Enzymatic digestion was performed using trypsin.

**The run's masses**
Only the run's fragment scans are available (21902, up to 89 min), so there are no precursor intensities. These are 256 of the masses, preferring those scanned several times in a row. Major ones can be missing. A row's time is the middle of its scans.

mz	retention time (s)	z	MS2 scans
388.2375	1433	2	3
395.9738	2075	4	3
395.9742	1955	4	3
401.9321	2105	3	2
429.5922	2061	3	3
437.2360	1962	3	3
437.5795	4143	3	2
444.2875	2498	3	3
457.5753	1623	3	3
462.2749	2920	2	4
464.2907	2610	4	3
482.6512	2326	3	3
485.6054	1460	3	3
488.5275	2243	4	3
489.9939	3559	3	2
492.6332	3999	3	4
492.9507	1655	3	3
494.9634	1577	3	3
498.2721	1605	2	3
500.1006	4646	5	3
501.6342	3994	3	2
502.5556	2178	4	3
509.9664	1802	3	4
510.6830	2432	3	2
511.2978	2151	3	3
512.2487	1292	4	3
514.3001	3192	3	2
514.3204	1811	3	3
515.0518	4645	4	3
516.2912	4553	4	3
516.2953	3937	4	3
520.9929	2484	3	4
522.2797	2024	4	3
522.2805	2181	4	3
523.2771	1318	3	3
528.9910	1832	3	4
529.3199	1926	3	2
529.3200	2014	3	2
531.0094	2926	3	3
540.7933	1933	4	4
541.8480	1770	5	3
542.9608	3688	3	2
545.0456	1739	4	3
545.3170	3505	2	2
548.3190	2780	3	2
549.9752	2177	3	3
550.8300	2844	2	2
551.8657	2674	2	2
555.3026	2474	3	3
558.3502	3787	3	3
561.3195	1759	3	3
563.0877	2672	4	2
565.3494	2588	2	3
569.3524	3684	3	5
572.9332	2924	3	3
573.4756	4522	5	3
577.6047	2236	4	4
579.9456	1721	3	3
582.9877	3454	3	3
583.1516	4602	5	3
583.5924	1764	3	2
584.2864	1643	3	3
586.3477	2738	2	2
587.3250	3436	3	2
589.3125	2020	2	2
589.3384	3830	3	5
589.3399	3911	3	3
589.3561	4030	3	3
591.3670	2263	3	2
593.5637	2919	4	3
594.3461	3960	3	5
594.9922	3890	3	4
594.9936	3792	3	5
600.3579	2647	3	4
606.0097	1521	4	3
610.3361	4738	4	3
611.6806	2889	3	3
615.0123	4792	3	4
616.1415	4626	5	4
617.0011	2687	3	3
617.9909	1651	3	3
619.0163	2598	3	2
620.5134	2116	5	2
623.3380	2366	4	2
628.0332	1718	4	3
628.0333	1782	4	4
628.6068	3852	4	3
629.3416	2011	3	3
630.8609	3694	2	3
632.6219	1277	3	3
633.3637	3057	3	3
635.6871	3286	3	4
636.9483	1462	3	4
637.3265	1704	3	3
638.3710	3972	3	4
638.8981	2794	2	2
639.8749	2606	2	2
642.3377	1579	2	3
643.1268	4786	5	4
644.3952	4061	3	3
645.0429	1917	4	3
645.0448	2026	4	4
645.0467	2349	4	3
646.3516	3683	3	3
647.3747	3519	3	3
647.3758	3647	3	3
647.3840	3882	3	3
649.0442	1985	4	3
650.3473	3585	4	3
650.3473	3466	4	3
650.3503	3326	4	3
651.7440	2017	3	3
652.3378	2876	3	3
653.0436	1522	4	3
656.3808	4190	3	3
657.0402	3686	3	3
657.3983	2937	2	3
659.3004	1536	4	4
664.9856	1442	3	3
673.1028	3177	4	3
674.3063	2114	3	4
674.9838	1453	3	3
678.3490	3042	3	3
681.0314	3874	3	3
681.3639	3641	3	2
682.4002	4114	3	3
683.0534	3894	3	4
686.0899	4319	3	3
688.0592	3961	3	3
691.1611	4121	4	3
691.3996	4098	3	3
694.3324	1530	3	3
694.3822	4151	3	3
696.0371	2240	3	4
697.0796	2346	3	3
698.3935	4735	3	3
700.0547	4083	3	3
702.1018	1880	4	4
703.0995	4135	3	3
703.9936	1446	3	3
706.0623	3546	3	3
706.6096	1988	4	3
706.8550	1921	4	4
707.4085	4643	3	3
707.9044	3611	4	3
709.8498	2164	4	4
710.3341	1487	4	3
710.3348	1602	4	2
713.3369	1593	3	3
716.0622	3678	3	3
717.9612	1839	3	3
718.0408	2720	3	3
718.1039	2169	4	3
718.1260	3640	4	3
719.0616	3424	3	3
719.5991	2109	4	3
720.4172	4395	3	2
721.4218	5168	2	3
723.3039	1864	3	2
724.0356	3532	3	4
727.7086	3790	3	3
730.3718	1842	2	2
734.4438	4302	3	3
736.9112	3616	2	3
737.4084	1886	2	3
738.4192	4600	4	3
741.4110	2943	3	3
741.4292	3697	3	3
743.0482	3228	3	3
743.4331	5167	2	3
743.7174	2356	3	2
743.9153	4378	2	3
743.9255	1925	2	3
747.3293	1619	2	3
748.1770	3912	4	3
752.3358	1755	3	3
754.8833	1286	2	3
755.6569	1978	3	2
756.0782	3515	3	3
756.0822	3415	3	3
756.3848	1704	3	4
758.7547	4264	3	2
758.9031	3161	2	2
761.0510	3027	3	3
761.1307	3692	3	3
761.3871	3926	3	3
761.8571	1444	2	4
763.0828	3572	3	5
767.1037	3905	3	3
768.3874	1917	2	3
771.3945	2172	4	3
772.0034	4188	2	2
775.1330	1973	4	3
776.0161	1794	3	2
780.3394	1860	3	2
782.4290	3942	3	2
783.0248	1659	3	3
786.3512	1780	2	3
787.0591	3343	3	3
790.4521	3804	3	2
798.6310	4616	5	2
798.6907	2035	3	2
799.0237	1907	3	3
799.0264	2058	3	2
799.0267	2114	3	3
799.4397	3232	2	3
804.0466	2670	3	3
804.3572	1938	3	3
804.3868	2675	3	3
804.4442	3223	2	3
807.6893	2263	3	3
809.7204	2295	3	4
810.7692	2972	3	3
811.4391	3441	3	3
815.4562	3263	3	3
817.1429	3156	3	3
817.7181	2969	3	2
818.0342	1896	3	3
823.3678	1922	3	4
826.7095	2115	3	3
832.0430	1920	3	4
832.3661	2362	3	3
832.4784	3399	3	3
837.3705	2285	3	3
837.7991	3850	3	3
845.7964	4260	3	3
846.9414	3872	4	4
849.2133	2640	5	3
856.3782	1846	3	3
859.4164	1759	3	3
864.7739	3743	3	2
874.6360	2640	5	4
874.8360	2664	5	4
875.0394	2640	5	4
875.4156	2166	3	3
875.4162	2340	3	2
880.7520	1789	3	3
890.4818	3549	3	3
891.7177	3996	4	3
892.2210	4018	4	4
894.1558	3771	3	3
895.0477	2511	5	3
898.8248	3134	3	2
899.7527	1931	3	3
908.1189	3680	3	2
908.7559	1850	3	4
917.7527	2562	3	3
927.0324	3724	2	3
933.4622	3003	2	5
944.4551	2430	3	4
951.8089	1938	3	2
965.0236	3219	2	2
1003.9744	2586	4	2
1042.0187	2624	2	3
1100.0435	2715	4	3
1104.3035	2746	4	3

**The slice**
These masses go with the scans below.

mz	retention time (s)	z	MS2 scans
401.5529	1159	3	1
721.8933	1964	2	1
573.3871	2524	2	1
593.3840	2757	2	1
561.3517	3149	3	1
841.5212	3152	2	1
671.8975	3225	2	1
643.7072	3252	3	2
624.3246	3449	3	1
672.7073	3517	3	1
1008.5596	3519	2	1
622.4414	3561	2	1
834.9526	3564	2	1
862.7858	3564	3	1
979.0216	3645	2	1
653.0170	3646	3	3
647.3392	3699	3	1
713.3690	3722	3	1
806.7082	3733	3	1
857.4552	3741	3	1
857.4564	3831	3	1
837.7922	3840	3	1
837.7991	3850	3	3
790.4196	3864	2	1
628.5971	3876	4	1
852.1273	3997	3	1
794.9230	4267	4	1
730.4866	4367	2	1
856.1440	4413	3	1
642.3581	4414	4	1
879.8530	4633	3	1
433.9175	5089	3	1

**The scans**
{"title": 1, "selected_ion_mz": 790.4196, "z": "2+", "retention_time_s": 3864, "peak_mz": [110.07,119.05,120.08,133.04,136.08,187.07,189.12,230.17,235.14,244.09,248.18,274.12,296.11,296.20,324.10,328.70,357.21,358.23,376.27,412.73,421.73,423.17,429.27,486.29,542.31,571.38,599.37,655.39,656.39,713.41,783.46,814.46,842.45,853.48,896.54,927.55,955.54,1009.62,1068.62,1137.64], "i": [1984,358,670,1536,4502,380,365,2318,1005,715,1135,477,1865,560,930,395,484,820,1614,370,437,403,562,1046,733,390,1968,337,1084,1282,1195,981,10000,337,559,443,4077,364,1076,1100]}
Best match: [TMT6plex]-QAGLGGEIIC[Carbamidomethyl]YVA, high, 99%
Annotated peaks:
  133.04 imm. C(cam)
  136.08 imm. Y
  187.07 internal-GE
  189.12 y2
  230.17 cleaved tag
  244.09 internal-GGE
  274.12 internal-IC[Carbamidomethyl]
  296.11 internal-C[Carbamidomethyl]Y-CO
  324.10 internal-C[Carbamidomethyl]Y
  358.23 b1
  423.17 internal-C[Carbamidomethyl]YV
  429.27 b2
  486.29 b3
  571.38 a4
  599.37 b4
  656.39 b5
  713.41 b6
  814.46 a7
  842.45 b7
  927.55 a8
  955.54 b8
  1068.62 b9
Likely co-fragmented peptide: [TMT6plex]-TPNIQIIHAGLEC[Carbamidomethyl]GLFK[TMT6plex] (3+), giving y1 376.27, b3 542.31, b4 655.39, b5 783.46, y5 853.48, b6 896.54, b7 1009.62

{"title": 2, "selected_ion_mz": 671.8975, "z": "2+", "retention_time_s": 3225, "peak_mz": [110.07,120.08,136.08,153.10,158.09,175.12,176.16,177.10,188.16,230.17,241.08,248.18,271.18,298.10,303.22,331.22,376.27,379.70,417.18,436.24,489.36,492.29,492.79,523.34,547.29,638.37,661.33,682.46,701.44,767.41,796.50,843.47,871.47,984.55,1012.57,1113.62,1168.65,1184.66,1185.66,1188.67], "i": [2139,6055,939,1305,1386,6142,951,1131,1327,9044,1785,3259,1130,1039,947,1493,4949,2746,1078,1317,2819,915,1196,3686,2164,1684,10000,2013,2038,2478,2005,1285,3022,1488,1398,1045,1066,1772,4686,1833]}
Best match: [TMT6plex]-TSENPLLALR, high, 99%
Annotated peaks:
  158.09 y1-NH3
  175.12 y1
  230.17 cleaved tag
  271.18 y2-NH3
  303.22 a1
  331.22 b1
  547.29 b3
  661.33 b4
  682.46 y6
  796.50 y7
  843.47 a6
  871.47 b6
  984.55 b7
  1012.57 y9

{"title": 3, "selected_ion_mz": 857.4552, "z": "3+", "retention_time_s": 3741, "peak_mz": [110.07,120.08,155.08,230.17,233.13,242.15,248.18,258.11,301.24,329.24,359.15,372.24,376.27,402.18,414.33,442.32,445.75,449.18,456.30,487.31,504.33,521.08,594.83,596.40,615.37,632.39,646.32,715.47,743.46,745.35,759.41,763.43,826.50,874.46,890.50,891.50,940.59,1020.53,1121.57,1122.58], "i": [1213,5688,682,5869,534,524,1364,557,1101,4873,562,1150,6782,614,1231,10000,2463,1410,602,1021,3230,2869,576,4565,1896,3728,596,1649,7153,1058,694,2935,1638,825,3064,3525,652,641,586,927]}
Best match: [TMT6plex]-VIPGFM[Oxidation]IQGGGFTEQMQQK[TMT6plex], high, 99%
Annotated peaks:
  120.08 imm. F
  155.08 internal-PG
  230.17 cleaved tag
  242.15 internal-IQ
  258.11 internal-EQ
  301.24 a1
  329.24 b1
  359.15 internal-TEQ
  376.27 y1
  414.33 a2
  442.32 b2
  449.18 internal-PGFM[Oxidation]
  487.31 y2-NH3
  504.33 y2
  596.40 b4
  615.37 y3-NH3
  632.39 y3
  715.47 a5
  743.46 b5
  763.43 y4
  826.50 b6-CH4SO
  874.46 y5-NH3
  890.50 b6
  891.50 y5
  1020.53 y6
  1121.57 y7

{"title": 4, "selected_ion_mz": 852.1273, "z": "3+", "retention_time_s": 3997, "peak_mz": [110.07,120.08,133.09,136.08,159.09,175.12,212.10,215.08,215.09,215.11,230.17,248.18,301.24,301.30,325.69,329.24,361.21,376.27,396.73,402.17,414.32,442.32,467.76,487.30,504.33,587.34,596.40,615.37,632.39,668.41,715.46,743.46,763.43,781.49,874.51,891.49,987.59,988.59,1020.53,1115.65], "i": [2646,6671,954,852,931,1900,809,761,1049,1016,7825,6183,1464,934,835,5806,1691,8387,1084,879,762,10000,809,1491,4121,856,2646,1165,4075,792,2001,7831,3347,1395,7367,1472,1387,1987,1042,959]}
Relative to scan 3, the neutral mass is about 15.98 Da lighter. The peaks in common include that scan's b4, b5, y1, y2, y3, y4, y5 and y6. Shifted by that mass: that scan's b6 to 874.51.
Best match: [TMT6plex]-VIPGFMIQGGGFTEQMQQK[TMT6plex], high, 99%
Annotated peaks:
  120.08 imm. F
  230.17 cleaved tag
  301.24 a1
  329.24 b1
  376.27 y1
  414.32 a2
  442.32 b2
  487.30 y2-NH3
  504.33 y2
  596.40 b4
  615.37 y3-NH3
  632.39 y3
  715.46 a5
  743.46 b5
  763.43 y4
  874.51 b6
  891.49 y5
  987.59 b7
  1020.53 y6
  1115.65 b8

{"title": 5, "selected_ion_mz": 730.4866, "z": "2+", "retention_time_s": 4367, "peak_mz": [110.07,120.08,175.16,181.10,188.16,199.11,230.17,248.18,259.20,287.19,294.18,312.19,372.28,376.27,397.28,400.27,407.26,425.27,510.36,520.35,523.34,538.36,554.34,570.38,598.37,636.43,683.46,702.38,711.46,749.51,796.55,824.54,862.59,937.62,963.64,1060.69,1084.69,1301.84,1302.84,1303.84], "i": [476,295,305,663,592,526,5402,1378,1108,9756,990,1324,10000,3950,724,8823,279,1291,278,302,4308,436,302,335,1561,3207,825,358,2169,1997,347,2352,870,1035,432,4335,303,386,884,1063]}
Best match: [TMT6plex]-GIPTLLLFK[TMT6plex], high, 99%
Annotated peaks:
  120.08 imm. F
  181.10 internal-PT-H2O
  199.11 internal-PT
  230.17 cleaved tag
  259.20 a1
  287.19 b1
  294.18 internal-IPT-H2O
  312.19 internal-IPT
  372.28 a2
  376.27 y1
  400.27 b2
  425.27 internal-IPTL
  523.34 y2
  538.36 internal-PTLLL
  570.38 a4
  598.37 b4
  636.43 y3
  683.46 a5
  711.46 b5
  749.51 y4
  796.55 a6
  824.54 b6
  862.59 y5
  937.62 b7
  963.64 y6
  1060.69 y7
  1084.69 b8

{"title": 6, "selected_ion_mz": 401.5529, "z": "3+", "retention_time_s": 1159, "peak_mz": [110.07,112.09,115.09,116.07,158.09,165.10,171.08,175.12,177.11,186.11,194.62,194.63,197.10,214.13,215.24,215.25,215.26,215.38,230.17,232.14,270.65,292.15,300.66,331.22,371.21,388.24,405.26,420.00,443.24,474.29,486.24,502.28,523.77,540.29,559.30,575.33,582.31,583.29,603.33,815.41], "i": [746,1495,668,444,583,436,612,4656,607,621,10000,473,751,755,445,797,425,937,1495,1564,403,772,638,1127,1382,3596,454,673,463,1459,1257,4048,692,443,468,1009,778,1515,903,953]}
Best match: [TMT6plex]-TGNTPDGRR, high, 99%
Annotated peaks:
  112.09 imm. R-NH3
  158.09 y1-NH3
  175.12 y1
  186.11 y3-NH3²⁺
  194.62 y3²⁺
  214.13 internal-GR
  230.17 cleaved tag
  292.15 y5-NH3²⁺
  300.66 y5²⁺
  331.22 b1
  371.21 y3-NH3
  388.24 b2
  474.29 a3
  486.24 y4-NH3
  502.28 b3
  575.33 a4
  582.31 y5-H2O
  583.29 y5-NH3
  603.33 b4
  815.41 b6

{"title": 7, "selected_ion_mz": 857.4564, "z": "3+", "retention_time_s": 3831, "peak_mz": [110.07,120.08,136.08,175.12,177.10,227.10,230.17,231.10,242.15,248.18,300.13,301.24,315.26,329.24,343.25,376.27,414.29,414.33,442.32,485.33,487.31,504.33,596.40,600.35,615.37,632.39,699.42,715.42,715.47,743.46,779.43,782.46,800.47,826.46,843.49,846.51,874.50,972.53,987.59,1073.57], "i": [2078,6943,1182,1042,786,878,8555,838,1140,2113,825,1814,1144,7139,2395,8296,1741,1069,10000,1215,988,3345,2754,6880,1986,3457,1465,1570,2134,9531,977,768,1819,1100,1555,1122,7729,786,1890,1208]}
The same precursor as scan 3. A modification may sit on another residue here, which would move the fragments between the two sites. Recurring here: that scan's b1, b2, b4, b5, y1, y2 and y3.
Best match: [TMT6plex]-VIPGFMIQGGGFTEQM[Oxidation]QQK[TMT6plex], high, 99%
Annotated peaks:
  120.08 imm. F
  230.17 cleaved tag
  231.10 internal-TE
  242.15 internal-IQ
  300.13 internal-QGGG
  301.24 a1
  329.24 b1
  376.27 y1
  414.33 a2
  442.32 b2
  487.31 y2-NH3
  504.33 y2
  596.40 b4
  615.37 y3-NH3
  632.39 y3
  715.47 a5
  743.46 b5
  779.43 y4
  843.49 y5-CH4SO
  846.51 a6
  874.50 b6
  972.53 y6-CH4SO
  987.59 b7
  1073.57 y7-CH4SO

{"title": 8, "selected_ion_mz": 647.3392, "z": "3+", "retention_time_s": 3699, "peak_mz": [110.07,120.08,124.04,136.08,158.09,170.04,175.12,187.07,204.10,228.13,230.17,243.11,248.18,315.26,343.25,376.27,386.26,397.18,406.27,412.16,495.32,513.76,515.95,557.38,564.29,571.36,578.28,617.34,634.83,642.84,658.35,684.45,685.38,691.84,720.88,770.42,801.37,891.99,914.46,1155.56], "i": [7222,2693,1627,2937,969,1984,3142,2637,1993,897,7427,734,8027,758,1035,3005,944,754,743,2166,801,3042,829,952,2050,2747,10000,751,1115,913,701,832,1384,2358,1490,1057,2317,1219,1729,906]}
Best match: [TMT6plex]-QYHLSAN[Ammonia-loss]EINQIINA, low, 40%
Annotated peaks:
  110.07 imm. H
  136.08 imm. Y
  187.07 y2-NH3
  204.10 y2
  230.17 cleaved tag
  513.76 b7²⁺
  578.28 b8²⁺
  634.83 b9²⁺
  658.35 b3
  691.84 b10²⁺
  1155.56 b8

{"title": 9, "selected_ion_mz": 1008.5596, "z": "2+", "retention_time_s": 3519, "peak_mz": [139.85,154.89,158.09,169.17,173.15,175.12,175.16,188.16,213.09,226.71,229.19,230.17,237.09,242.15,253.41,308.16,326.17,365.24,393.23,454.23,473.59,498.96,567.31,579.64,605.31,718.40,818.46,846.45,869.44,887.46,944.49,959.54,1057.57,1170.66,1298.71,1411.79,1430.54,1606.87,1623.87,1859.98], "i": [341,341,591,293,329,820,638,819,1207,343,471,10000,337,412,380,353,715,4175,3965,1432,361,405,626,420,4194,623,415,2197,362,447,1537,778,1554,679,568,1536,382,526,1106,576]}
Best match: [TMT6plex]-YPDLQIIGGNVATAAGAR, fairly high, 90%
Annotated peaks:
  158.09 y1-NH3
  175.12 y1
  213.09 internal-PD
  230.17 cleaved tag
  242.15 internal-LQ
  326.17 internal-PDL
  365.24 a1
  393.23 b1
  454.23 internal-PDLQ
  567.31 internal-PDLQI
  605.31 b3
  718.40 b4
  818.46 a5
  846.45 b5
  887.46 y10
  944.49 y11
  959.54 b6
  1057.57 y12
  1170.66 y13
  1298.71 y14
  1411.79 y15
  1623.87 y17

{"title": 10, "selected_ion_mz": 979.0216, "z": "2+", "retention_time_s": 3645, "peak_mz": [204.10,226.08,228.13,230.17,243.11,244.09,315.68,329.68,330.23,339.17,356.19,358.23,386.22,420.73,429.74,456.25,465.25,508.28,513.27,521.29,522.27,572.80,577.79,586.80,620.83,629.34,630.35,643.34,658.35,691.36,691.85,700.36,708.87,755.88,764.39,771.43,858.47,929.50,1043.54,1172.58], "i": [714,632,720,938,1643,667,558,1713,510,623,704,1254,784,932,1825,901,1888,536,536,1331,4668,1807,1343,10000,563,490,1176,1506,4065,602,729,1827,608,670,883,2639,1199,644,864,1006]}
Best match: [TMT6plex]-QYHLSANEINQIINA, high, 99%
Annotated peaks:
  204.10 y2
  226.08 internal-NE-H2O
  228.13 internal-IN
  230.17 cleaved tag
  243.11 internal-NQ
  244.09 internal-NE
  330.23 a1
  356.19 internal-INQ
  358.23 b1
  513.27 b7-H2O²⁺
  521.29 b2
  522.27 b7²⁺
  577.79 b8-H2O²⁺
  586.80 b8²⁺
  630.35 a3
  643.34 b9²⁺
  658.35 b3
  691.36 b10-H2O²⁺
  691.85 b10-NH3²⁺
  700.36 b10²⁺
  755.88 b11-NH3²⁺
  764.39 b11²⁺
  771.43 b4
  858.47 b5
  929.50 b6
  1043.54 b7
  1172.58 b8

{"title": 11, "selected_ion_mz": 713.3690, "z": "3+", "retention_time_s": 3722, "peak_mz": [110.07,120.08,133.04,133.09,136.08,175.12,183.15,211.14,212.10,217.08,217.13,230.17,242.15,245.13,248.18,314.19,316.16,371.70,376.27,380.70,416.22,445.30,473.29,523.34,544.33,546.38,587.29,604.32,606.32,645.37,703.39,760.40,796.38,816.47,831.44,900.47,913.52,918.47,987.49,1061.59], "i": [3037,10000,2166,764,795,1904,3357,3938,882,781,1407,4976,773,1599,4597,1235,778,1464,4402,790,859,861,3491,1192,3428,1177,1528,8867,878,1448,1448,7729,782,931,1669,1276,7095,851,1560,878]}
Best match: [TMT6plex]-SGVATDASC[Carbamidomethyl]FPLVPFANR, high, 99%
Annotated peaks:
  120.08 imm. F
  133.04 imm. C(cam)
  175.12 y1
  183.15 internal-PL-CO
  211.14 internal-PL
  217.08 internal-TD
  217.13 internal-FP-CO
  230.17 cleaved tag
  245.13 internal-FP
  316.16 internal-PFA
  445.30 a3
  473.29 b3
  544.33 b4
  587.29 y5-NH3
  604.32 y5
  645.37 b5
  703.39 y6
  760.40 b6
  816.47 y7
  831.44 b7
  900.47 b8-H2O
  913.52 y8
  918.47 b8

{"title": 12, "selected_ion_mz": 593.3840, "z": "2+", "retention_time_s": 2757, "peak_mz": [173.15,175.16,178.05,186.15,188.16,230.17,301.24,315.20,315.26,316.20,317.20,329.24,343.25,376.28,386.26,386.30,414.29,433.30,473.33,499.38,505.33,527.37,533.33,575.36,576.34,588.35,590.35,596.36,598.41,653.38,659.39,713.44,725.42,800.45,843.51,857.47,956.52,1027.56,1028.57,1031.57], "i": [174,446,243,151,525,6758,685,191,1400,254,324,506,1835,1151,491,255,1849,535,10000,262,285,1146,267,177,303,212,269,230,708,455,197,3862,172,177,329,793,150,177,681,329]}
Best match: [TMT6plex]-LAIPEGK[TMT6plex], low, 45%
Annotated peaks:
  230.17 cleaved tag
  315.26 a1
  343.25 b1
  376.28 y1
  386.30 a2
  414.29 b2
  433.30 y2
  499.38 a3
  527.37 b3
  659.39 y4
  843.51 y6
Likely co-fragmented peptide: [TMT6plex]-VGFGYGK[TMT6plex] (2+), giving b2 386.26, b3 533.33, b4 590.35, y3 596.36, y4 653.38, y5 800.45, y6 857.47

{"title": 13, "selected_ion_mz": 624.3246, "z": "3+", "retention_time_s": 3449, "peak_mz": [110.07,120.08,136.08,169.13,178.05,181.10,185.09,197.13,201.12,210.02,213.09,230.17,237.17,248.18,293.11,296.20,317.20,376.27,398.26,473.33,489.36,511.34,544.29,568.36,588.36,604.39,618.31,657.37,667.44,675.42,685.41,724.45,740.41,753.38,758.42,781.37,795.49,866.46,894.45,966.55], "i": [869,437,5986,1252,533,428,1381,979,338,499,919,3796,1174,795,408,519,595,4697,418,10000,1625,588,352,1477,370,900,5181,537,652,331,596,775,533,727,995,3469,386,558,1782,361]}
Best match: [TMT6plex]-SWDYLYEPDPK[TMT6plex], high, 99%
Annotated peaks:
  136.08 imm. Y
  185.09 internal-PD-CO
  213.09 internal-PD
  230.17 cleaved tag
  237.17 y2²⁺
  293.11 internal-YE
  317.20 b1
  376.27 y1
  473.33 y2
  588.36 y3
  618.31 b3
  685.41 y4
  753.38 a4
  781.37 b4
  866.46 a5
  894.45 b5

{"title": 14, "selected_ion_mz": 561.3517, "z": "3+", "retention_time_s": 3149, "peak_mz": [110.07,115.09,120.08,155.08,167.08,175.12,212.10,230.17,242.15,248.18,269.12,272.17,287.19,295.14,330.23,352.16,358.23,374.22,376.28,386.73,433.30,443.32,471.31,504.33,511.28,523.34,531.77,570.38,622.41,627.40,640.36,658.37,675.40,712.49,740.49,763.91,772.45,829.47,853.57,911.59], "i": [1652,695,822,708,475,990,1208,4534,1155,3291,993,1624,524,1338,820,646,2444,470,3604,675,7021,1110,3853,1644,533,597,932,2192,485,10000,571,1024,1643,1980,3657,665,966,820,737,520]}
Best match: [TMT6plex]-GAIVGIIGPNGAGK[TMT6plex], high, 99%
Annotated peaks:
  155.08 internal-GP
  212.10 internal-PN
  230.17 cleaved tag
  269.12 internal-GPN
  287.19 b1
  330.23 a2
  358.23 b2
  376.28 y1
  386.73 y6²⁺
  433.30 y2
  443.32 a3
  471.31 b3
  504.33 y3
  570.38 b4
  627.40 b5
  658.37 y5-NH3
  675.40 y5
  712.49 a6
  740.49 b6
  772.45 y6
  829.47 y7
  853.57 b7

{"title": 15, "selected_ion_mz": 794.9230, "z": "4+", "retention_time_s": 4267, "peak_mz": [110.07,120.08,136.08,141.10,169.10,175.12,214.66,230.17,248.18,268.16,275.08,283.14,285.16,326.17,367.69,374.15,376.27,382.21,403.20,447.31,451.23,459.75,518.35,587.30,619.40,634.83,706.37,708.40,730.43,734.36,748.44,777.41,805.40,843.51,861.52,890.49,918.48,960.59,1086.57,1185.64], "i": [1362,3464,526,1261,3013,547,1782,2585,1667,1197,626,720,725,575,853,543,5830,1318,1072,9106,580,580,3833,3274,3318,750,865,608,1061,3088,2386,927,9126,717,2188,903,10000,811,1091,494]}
Best match: [TMT6plex]-ENNFALPAVNC[Carbamidomethyl]VGTDSINAVLETAAK[TMT6plex], high, 99%
Annotated peaks:
  120.08 imm. F
  141.10 internal-PA-CO
  169.10 internal-PA
  230.17 cleaved tag
  268.16 internal-PAV
  275.08 internal-NC[Carbamidomethyl]
  285.16 internal-AVN
  374.15 internal-VNC[Carbamidomethyl]
  376.27 y1
  382.21 internal-PAVN
  447.31 y2
  518.35 y3
  587.30 b3
  619.40 y4
  706.37 a4
  730.43 y5-H2O
  734.36 b4
  748.44 y5
  777.41 a5
  805.40 b5
  843.51 y6-H2O
  861.52 y6
  890.49 a6
  918.48 b6
  960.59 y7
  1086.57 b8
  1185.64 b9

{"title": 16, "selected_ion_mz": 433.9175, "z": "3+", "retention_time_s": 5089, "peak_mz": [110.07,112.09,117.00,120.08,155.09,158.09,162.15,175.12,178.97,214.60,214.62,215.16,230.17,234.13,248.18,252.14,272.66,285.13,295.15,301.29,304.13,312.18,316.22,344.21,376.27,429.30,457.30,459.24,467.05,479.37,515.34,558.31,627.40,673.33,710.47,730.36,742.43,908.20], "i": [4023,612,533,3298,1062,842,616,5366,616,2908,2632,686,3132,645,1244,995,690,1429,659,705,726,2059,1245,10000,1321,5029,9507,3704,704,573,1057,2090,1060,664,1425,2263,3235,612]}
Best match: [TMT6plex]-NILGDVFHR, high, 99%
Annotated peaks:
  110.07 imm. H
  112.09 imm. R-NH3
  120.08 imm. F
  158.09 y1-NH3
  175.12 y1
  230.17 cleaved tag
  285.13 internal-FH
  295.15 y2-NH3
  312.18 y2
  316.22 a1
  344.21 b1
  429.30 a2
  457.30 b2
  459.24 y3
  558.31 y4
  627.40 b4
  673.33 y5
  730.36 y6
  742.43 b5

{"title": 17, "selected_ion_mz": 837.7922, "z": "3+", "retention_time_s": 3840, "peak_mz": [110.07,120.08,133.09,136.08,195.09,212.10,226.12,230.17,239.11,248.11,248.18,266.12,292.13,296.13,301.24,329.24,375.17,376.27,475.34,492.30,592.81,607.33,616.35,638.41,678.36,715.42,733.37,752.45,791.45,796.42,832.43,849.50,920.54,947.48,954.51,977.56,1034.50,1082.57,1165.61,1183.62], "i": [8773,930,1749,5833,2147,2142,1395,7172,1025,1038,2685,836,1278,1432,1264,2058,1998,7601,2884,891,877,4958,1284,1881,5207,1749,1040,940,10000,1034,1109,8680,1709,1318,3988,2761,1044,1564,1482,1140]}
Best match: [TMT6plex]-VYDALYQTITHGAPNYVK[TMT6plex], high, 99%
Annotated peaks:
  110.07 imm. H
  136.08 imm. Y
  195.09 internal-HG
  212.10 internal-PN
  226.12 internal-GAP
  230.17 cleaved tag
  239.11 internal-TH
  266.12 internal-HGA
  292.13 internal-YQ
  296.13 internal-THG
  301.24 a1
  329.24 b1
  375.17 internal-PNY
  376.27 y1
  475.34 y2
  492.30 b2
  607.33 b3
  638.41 y3
  678.36 b4
  752.45 y4
  791.45 b5
  796.42 b12²⁺
  849.50 y5
  920.54 y6
  954.51 b6
  977.56 y7
  1082.57 b7
  1165.61 b8-H2O
  1183.62 b8

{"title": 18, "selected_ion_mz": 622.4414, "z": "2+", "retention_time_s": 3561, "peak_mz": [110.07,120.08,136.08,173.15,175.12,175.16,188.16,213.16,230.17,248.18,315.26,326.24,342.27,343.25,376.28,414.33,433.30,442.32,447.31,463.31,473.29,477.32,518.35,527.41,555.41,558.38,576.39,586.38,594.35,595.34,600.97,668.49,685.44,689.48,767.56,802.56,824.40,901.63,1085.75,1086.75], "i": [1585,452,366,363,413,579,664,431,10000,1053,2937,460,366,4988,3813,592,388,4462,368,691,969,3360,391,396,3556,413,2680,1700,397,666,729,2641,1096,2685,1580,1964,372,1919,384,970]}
Best match: [TMT6plex]-IVILVTK[TMT6plex], high, 99%
Annotated peaks:
  213.16 internal-VI
  230.17 cleaved tag
  315.26 a1
  326.24 internal-VIL
  343.25 b1
  376.28 y1
  414.33 a2
  442.32 b2
  477.32 y2
  527.41 a3
  555.41 b3
  558.38 y3-H2O
  576.39 y3
  668.49 b4
  689.48 y4
  767.56 b5
  802.56 y5
  901.63 y6

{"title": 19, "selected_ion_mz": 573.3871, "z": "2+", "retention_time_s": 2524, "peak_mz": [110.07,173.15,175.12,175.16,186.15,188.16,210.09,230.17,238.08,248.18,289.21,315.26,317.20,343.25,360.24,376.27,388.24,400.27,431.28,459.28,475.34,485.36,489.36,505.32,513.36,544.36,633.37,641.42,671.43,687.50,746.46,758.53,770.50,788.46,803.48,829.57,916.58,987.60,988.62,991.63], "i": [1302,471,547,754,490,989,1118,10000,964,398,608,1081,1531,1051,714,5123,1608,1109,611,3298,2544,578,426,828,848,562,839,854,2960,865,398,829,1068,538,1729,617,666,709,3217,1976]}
Best match: [TMT6plex]-SAALVVK[TMT6plex], fairly high, 95%
Annotated peaks:
  230.17 cleaved tag
  289.21 a1
  317.20 b1
  360.24 a2
  376.27 y1
  388.24 b2
  431.28 a3
  459.28 b3
  475.34 y2
  671.43 b5
  687.50 y4
  758.53 y5
  829.57 y6

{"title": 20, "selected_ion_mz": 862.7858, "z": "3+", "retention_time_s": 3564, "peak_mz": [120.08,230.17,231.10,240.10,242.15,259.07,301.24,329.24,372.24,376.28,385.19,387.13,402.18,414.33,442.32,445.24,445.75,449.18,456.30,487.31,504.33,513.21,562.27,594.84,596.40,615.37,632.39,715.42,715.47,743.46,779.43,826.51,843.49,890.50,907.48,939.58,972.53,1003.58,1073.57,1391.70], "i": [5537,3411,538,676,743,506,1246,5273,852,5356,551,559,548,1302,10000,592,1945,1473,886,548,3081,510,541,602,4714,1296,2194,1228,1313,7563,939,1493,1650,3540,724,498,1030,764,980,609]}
Against scan 7, the neutral mass is about 15.99 Da heavier. Shared peaks include that scan's b1, b2, b4, b5, y1, y2, y3 and y4. Moved by the same mass: that scan's b6 to 890.50, b7 to 1003.58.
Best match: [TMT6plex]-VIPGFM[Oxidation]IQGGGFTEQM[Oxidation]QQK[TMT6plex], high, 99%
Annotated peaks:
  120.08 imm. F
  230.17 cleaved tag
  231.10 internal-TE
  242.15 internal-IQ
  301.24 a1
  329.24 b1
  376.28 y1
  414.33 a2
  442.32 b2
  449.18 internal-PGFM[Oxidation]
  487.31 y2-NH3
  504.33 y2
  562.27 internal-PGFM[Oxidation]I
  596.40 b4
  615.37 y3-NH3
  632.39 y3
  715.42 y4-CH4SO
  715.47 a5
  743.46 b5
  779.43 y4
  843.49 y5-CH4SO
  890.50 b6
  907.48 y5
  939.58 b7-CH4SO
  972.53 y6-CH4SO
  1003.58 b7
  1073.57 y7-CH4SO
  1391.70 y11-CH4SO

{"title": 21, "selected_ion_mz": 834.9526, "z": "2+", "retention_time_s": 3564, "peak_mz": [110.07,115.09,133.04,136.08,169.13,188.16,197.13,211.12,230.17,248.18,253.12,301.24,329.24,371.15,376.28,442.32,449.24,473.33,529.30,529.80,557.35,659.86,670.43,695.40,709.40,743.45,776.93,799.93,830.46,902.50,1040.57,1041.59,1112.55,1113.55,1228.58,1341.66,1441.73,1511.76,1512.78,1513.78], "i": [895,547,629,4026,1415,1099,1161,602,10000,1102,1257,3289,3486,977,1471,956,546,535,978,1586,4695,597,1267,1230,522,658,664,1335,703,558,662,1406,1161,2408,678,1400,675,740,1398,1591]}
Best match: [TMT6plex]-VLDIC[Carbamidomethyl]ARYPVYA, high, 99%
Annotated peaks:
  133.04 imm. C(cam)
  136.08 imm. Y
  230.17 cleaved tag
  253.12 y2
  301.24 a1
  329.24 b1
  442.32 b2
  449.24 y4
  529.30 b7²⁺
  557.35 b3
  670.43 b4
  830.46 b5
  1040.57 b7-NH3
  1112.55 y9

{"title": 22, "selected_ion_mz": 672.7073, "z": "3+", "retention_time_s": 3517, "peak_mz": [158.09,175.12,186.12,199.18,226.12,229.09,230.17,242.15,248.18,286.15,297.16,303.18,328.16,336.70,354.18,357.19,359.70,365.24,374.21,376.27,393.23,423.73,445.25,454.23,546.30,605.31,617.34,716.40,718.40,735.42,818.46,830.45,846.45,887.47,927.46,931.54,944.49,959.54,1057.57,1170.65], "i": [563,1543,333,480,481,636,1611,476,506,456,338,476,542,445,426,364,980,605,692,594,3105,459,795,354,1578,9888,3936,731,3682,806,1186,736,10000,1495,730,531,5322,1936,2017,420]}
Same neutral mass as scan 9, in a different charge state and at about the same time. Shared peaks include that scan's b4, b5, b6, y1, y10, y11, y12 and y13.
Best match: [TMT6plex]-YPDLQIIGGNVATAAGAR, high, 99%
Annotated peaks:
  158.09 y1-NH3
  175.12 y1
  229.09 internal-GGN
  230.17 cleaved tag
  242.15 internal-LQ
  286.15 y3-NH3
  303.18 y3
  328.16 internal-GGNV
  357.19 y4-NH3
  365.24 a1
  374.21 y4
  393.23 b1
  445.25 y5
  454.23 internal-PDLQ
  546.30 y6
  605.31 b3
  617.34 y7
  716.40 y8
  718.40 b4
  818.46 a5
  830.45 y9
  846.45 b5
  887.47 y10
  927.46 y11-NH3
  931.54 a6
  944.49 y11
  959.54 b6
  1057.57 y12
  1170.65 y13

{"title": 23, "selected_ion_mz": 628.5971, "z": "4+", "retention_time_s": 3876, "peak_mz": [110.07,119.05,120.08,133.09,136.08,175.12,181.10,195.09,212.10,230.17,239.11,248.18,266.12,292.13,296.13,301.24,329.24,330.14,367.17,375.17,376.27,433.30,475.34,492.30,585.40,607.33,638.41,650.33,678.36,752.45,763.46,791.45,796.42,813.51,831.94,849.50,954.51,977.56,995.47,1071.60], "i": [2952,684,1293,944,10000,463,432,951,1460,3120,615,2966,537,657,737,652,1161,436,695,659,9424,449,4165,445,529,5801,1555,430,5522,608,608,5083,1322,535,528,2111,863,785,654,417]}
The same neutral mass as scan 17, in a different charge state. Recurring here: that scan's b6, b12²⁺, y1, y2, y3, y4, y5 and y7.
Best match: [TMT6plex]-VYDALYQTITHGAPNYVK[TMT6plex], high, 99%
Annotated peaks:
  110.07 imm. H
  136.08 imm. Y
  195.09 internal-HG
  212.10 internal-PN
  230.17 cleaved tag
  239.11 internal-TH
  266.12 internal-HGA
  292.13 internal-YQ
  296.13 internal-THG
  301.24 a1
  329.24 b1
  367.17 internal-THGA
  375.17 internal-PNY
  376.27 y1
  475.34 y2
  492.30 b2
  607.33 b3
  638.41 y3
  678.36 b4
  752.45 y4
  763.46 a5
  791.45 b5
  796.42 b12²⁺
  831.94 b13²⁺
  849.50 y5
  954.51 b6
  977.56 y7

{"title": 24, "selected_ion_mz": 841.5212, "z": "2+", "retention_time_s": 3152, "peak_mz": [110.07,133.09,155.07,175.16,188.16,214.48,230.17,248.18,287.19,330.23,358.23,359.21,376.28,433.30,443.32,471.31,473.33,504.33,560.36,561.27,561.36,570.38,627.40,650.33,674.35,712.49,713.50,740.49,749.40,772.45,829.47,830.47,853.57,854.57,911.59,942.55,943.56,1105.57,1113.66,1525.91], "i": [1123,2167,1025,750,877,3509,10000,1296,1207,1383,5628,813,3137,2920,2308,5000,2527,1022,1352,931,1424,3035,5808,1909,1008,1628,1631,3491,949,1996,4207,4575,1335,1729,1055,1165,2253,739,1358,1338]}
Same neutral mass as scan 14, at another charge and at about the same time. Recurring here: that scan's b5, b6, b7, y1, y2, y3, y6 and y7.
Best match: [TMT6plex]-GAIVGIIGPNGAGK[TMT6plex], high, 99%
Annotated peaks:
  230.17 cleaved tag
  287.19 b1
  330.23 a2
  358.23 b2
  376.28 y1
  433.30 y2
  443.32 a3
  471.31 b3
  504.33 y3
  561.36 y4
  570.38 b4
  627.40 b5
  712.49 a6
  740.49 b6
  772.45 y6
  829.47 y7
  853.57 b7
  942.55 y8

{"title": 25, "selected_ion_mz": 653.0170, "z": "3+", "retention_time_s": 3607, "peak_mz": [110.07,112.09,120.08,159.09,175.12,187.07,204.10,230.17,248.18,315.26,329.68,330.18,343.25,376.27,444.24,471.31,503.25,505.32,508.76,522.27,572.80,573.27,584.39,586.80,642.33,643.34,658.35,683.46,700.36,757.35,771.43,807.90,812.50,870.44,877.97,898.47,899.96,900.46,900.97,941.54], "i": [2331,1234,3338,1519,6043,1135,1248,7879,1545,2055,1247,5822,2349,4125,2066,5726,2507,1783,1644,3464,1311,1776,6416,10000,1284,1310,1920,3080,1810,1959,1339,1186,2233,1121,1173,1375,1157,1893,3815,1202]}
The same neutral mass as scan 10, in a different charge state. Recurring here: scan 10's b3, b4, b7²⁺, b8²⁺, b9²⁺, b10²⁺ and y2.
Best match: [TMT6plex]-QYHLSANEINQIINA, fairly high, 90%
Annotated peaks:
  110.07 imm. H
  187.07 y2-NH3
  204.10 y2
  230.17 cleaved tag
  329.68 b3²⁺
  522.27 b7²⁺
  586.80 b8²⁺
  643.34 b9²⁺
  658.35 b3
  700.36 b10²⁺
  771.43 b4
Likely co-fragmented peptide: [TMT6plex]-IQLVEEELDRAQER (3+), giving y1 175.12, b2 471.31, y4 503.25, b3 584.39, b4 683.46, b5 812.50, b6 941.54

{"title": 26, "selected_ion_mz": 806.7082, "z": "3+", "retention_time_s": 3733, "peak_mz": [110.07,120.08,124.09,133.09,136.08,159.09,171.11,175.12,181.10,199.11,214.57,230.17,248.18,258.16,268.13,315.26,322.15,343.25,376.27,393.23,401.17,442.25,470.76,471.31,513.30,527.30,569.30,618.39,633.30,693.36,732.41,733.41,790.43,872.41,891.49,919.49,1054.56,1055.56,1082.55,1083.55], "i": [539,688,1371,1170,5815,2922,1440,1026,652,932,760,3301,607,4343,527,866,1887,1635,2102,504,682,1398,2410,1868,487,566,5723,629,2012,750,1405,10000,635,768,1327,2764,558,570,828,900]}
Best match: [TMT6plex]-IQFDWYPTSDSTDPVDM[Oxidation]R, high, 99%
Annotated peaks:
  120.08 imm. F
  136.08 imm. Y
  159.09 imm. W
  171.11 internal-PT-CO
  175.12 y1
  181.10 internal-PT-H2O
  199.11 internal-PT
  230.17 cleaved tag
  258.16 y2-CH4SO
  315.26 a1
  322.15 y2
  343.25 b1
  401.17 internal-PTSD
  471.31 b2
  569.30 y5-CH4SO
  618.39 b3
  633.30 y5
  733.41 b4
  872.41 y8-CH4SO
  891.49 a5
  919.49 b5
  1054.56 a6
  1055.56 a6 M+1
  1082.55 b6
  1083.55 b6 M+1

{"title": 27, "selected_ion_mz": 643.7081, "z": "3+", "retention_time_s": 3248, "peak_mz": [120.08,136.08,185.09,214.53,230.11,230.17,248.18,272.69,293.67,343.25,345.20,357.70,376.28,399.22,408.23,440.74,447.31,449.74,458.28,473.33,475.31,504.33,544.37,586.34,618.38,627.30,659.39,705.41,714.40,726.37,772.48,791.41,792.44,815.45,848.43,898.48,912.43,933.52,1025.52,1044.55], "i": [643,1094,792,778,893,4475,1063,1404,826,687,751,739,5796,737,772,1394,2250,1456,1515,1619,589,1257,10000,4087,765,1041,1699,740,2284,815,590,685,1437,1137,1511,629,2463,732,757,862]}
Best match: [TMT6plex]-DLQQTTQLLDPAK[TMT6plex], high, 99%
Annotated peaks:
  230.11 internal-QT
  230.17 cleaved tag
  272.69 y3²⁺
  345.20 b1
  376.28 y1
  447.31 y2
  458.28 b2
  544.37 y3
  586.34 b3
  659.39 y4
  714.40 b4
  772.48 y5
  815.45 b5
  898.48 b6-H2O
  1044.55 b7
Likely co-fragmented peptide: [TMT6plex]-M[Oxidation]SYVEGLLSSNQK[TMT6plex] (3+), giving y2 504.33, y3 618.38, b3 627.30, y4 705.41, b4 726.37, y5 792.44, b6 912.43, b7 1025.52

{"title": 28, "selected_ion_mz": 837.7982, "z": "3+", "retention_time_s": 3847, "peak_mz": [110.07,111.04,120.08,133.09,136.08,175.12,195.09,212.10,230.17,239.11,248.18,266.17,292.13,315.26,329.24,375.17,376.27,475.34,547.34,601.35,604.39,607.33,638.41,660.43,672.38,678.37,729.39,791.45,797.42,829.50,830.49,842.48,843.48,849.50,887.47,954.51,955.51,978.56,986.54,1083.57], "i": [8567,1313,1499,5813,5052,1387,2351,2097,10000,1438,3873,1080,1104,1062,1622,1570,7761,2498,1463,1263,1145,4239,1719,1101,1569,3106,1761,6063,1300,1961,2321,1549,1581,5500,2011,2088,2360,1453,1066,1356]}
Same neutral mass as scan 23, in a different charge state and at about the same time. The peaks in common include scan 23's b3, b4, b5, b6, y1, y2, y3 and y5.
Best match: [TMT6plex]-VYDALYQTITHGAPNYVK[TMT6plex], fairly high, 90%
Annotated peaks:
  110.07 imm. H
  136.08 imm. Y
  195.09 internal-HG
  212.10 internal-PN
  230.17 cleaved tag
  239.11 internal-TH
  292.13 internal-YQ
  329.24 b1
  375.17 internal-PNY
  376.27 y1
  475.34 y2
  607.33 b3
  638.41 y3
  678.37 b4
  791.45 b5
  849.50 y5
  954.51 b6
  955.51 b6 M+1
Likely co-fragmented peptide: [TMT6plex]-LEGEALEQAIISQAPQVEK[TMT6plex] (3+), giving y3 604.39, b5 729.39, y5 829.50, b6 842.48

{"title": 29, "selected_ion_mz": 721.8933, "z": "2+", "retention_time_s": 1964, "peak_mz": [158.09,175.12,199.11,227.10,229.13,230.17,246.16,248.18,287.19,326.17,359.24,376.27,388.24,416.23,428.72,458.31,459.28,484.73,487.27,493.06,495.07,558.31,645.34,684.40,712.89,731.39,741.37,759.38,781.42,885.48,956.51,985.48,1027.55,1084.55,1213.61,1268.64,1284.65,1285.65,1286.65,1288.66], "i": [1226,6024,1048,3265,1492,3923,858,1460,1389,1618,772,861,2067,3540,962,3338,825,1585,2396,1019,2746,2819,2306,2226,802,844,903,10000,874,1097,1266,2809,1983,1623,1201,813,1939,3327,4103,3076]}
Best match: [TMT6plex]-GEAASNPEVIAR, high, 99%
Annotated peaks:
  158.09 y1-NH3
  175.12 y1
  199.11 internal-PE-CO
  227.10 internal-PE
  229.13 y2-NH3
  230.17 cleaved tag
  246.16 y2
  287.19 b1
  326.17 internal-PEV
  359.24 y3
  388.24 a2
  416.23 b2
  458.31 y4
  459.28 a3
  487.27 b3
  558.31 b4
  645.34 b5
  684.40 y6
  712.89 parent-H2O²⁺
  731.39 a6
  741.37 b6-H2O
  759.38 b6
  781.42 y7-NH3
  885.48 y8
  956.51 y9
  985.48 b8
  1027.55 y10
  1084.55 b9

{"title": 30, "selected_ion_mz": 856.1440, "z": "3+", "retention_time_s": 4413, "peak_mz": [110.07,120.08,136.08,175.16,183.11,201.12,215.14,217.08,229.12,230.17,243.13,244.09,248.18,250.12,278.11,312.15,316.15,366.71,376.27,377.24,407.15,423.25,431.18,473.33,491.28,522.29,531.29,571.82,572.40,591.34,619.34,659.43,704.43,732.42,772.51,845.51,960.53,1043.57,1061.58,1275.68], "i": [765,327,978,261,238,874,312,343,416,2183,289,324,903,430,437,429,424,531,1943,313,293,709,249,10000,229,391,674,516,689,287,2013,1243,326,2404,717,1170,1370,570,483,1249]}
Best match: [TMT6plex]-FGGQILDTVDIENYISVPK[TMT6plex], high, 99%
Annotated peaks:
  120.08 imm. F
  136.08 imm. Y
  183.11 internal-TV-H2O
  201.12 internal-TV
  215.14 internal-IE-CO
  217.08 internal-DT
  229.12 internal-LD
  230.17 cleaved tag
  243.13 internal-IE
  244.09 internal-EN
  250.12 internal-NY-CO
  278.11 internal-NY
  316.15 internal-DTV
  376.27 y1
  377.24 b1
  407.15 internal-ENY
  431.18 internal-DTVD
  473.33 y2
  491.28 b3
  572.40 y3
  591.34 a4
  619.34 b4
  659.43 y4
  704.43 a5
  732.42 b5
  772.51 y5
  845.51 b6
  960.53 b7
  1043.57 b8-H2O
  1061.58 b8
  1275.68 b10

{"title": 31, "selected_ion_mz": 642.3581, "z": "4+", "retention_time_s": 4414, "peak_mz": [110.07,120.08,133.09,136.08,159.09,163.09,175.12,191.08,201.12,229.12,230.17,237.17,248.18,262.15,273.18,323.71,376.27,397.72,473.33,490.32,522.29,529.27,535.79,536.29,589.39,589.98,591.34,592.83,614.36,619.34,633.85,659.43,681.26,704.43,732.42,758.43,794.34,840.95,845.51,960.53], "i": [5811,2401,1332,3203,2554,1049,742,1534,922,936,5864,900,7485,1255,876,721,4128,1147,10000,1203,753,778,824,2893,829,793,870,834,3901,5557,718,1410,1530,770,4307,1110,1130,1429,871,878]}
The same neutral mass as scan 30, at another charge and at about the same time. Shared peaks include scan 30's b4, b5, b6, b7, y1, y2 and y4.
Best match: [TMT6plex]-FGGQILDTVDIENYISVPK[TMT6plex], fairly high, 90%
Annotated peaks:
  120.08 imm. F
  136.08 imm. Y
  230.17 cleaved tag
  237.17 y2²⁺
  376.27 y1
  473.33 y2
  591.34 a4
  619.34 b4
  659.43 y4
  704.43 a5
  732.42 b5
  845.51 b6
  960.53 b7

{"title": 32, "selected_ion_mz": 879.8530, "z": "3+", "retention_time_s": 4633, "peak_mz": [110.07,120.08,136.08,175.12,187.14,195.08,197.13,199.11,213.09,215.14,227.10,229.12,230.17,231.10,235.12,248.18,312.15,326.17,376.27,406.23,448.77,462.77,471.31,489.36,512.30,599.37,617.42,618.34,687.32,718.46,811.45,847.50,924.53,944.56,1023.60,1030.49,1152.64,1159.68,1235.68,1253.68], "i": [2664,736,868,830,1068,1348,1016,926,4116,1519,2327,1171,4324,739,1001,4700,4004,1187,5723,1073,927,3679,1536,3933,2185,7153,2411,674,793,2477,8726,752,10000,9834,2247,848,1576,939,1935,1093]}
Best match: [TMT6plex]-LQQPDIVETLITLPETQLK[TMT6plex], high, 99%
Annotated peaks:
  187.14 internal-TL-CO
  197.13 internal-TL-H2O
  199.11 internal-PE-CO
  213.09 internal-PD
  215.14 internal-TL
  227.10 internal-PE
  229.12 internal-DI
  230.17 cleaved tag
  231.10 internal-ET
  326.17 internal-PDI
  376.27 y1
  471.31 b2
  489.36 y2
  599.37 b3
  617.42 y3
  718.46 y4
  811.45 b5
  847.50 y5
  924.53 b6
  944.56 y6
  1023.60 b7
  1152.64 b8
  1235.68 b9-H2O
  1253.68 b9

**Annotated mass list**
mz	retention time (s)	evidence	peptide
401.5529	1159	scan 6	[TMT6plex]-TGNTPDGRR
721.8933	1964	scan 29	[TMT6plex]-GEAASNPEVIAR
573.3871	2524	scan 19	[TMT6plex]-SAALVVK[TMT6plex]
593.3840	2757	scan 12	[TMT6plex]-LAIPEGK[TMT6plex] (only a guess)
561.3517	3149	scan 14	[TMT6plex]-GAIVGIIGPNGAGK[TMT6plex]
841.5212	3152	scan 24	[TMT6plex]-GAIVGIIGPNGAGK[TMT6plex]
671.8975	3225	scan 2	[TMT6plex]-TSENPLLALR
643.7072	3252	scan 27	[TMT6plex]-DLQQTTQLLDPAK[TMT6plex]
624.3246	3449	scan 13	[TMT6plex]-SWDYLYEPDPK[TMT6plex]
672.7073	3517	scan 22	[TMT6plex]-YPDLQIIGGNVATAAGAR
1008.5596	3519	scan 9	[TMT6plex]-YPDLQIIGGNVATAAGAR
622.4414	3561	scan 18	[TMT6plex]-IVILVTK[TMT6plex]
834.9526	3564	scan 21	[TMT6plex]-VLDIC[Carbamidomethyl]ARYPVYA
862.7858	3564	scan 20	[TMT6plex]-VIPGFM[Oxidation]IQGGGFTEQM[Oxidation]QQK[TMT6plex]
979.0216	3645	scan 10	[TMT6plex]-QYHLSANEINQIINA
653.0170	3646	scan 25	[TMT6plex]-QYHLSANEINQIINA
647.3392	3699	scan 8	[TMT6plex]-QYHLSAN[Ammonia-loss]EINQIINA (only a guess)
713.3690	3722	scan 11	[TMT6plex]-SGVATDASC[Carbamidomethyl]FPLVPFANR
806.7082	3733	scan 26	[TMT6plex]-IQFDWYPTSDSTDPVDM[Oxidation]R
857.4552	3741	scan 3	[TMT6plex]-VIPGFM[Oxidation]IQGGGFTEQMQQK[TMT6plex]
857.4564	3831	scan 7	[TMT6plex]-VIPGFMIQGGGFTEQM[Oxidation]QQK[TMT6plex]
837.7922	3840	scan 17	[TMT6plex]-VYDALYQTITHGAPNYVK[TMT6plex]
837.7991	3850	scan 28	[TMT6plex]-VYDALYQTITHGAPNYVK[TMT6plex]
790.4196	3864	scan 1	[TMT6plex]-QAGLGGEIIC[Carbamidomethyl]YVA
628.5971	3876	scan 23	[TMT6plex]-VYDALYQTITHGAPNYVK[TMT6plex]
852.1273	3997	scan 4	[TMT6plex]-VIPGFMIQGGGFTEQMQQK[TMT6plex]
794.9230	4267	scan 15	[TMT6plex]-ENNFALPAVNC[Carbamidomethyl]VGTDSINAVLETAAK[TMT6plex]
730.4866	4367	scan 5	[TMT6plex]-GIPTLLLFK[TMT6plex]
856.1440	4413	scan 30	[TMT6plex]-FGGQILDTVDIENYISVPK[TMT6plex]
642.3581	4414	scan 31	[TMT6plex]-FGGQILDTVDIENYISVPK[TMT6plex]
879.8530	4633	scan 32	[TMT6plex]-LQQPDIVETLITLPETQLK[TMT6plex]
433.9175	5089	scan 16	[TMT6plex]-NILGDVFHR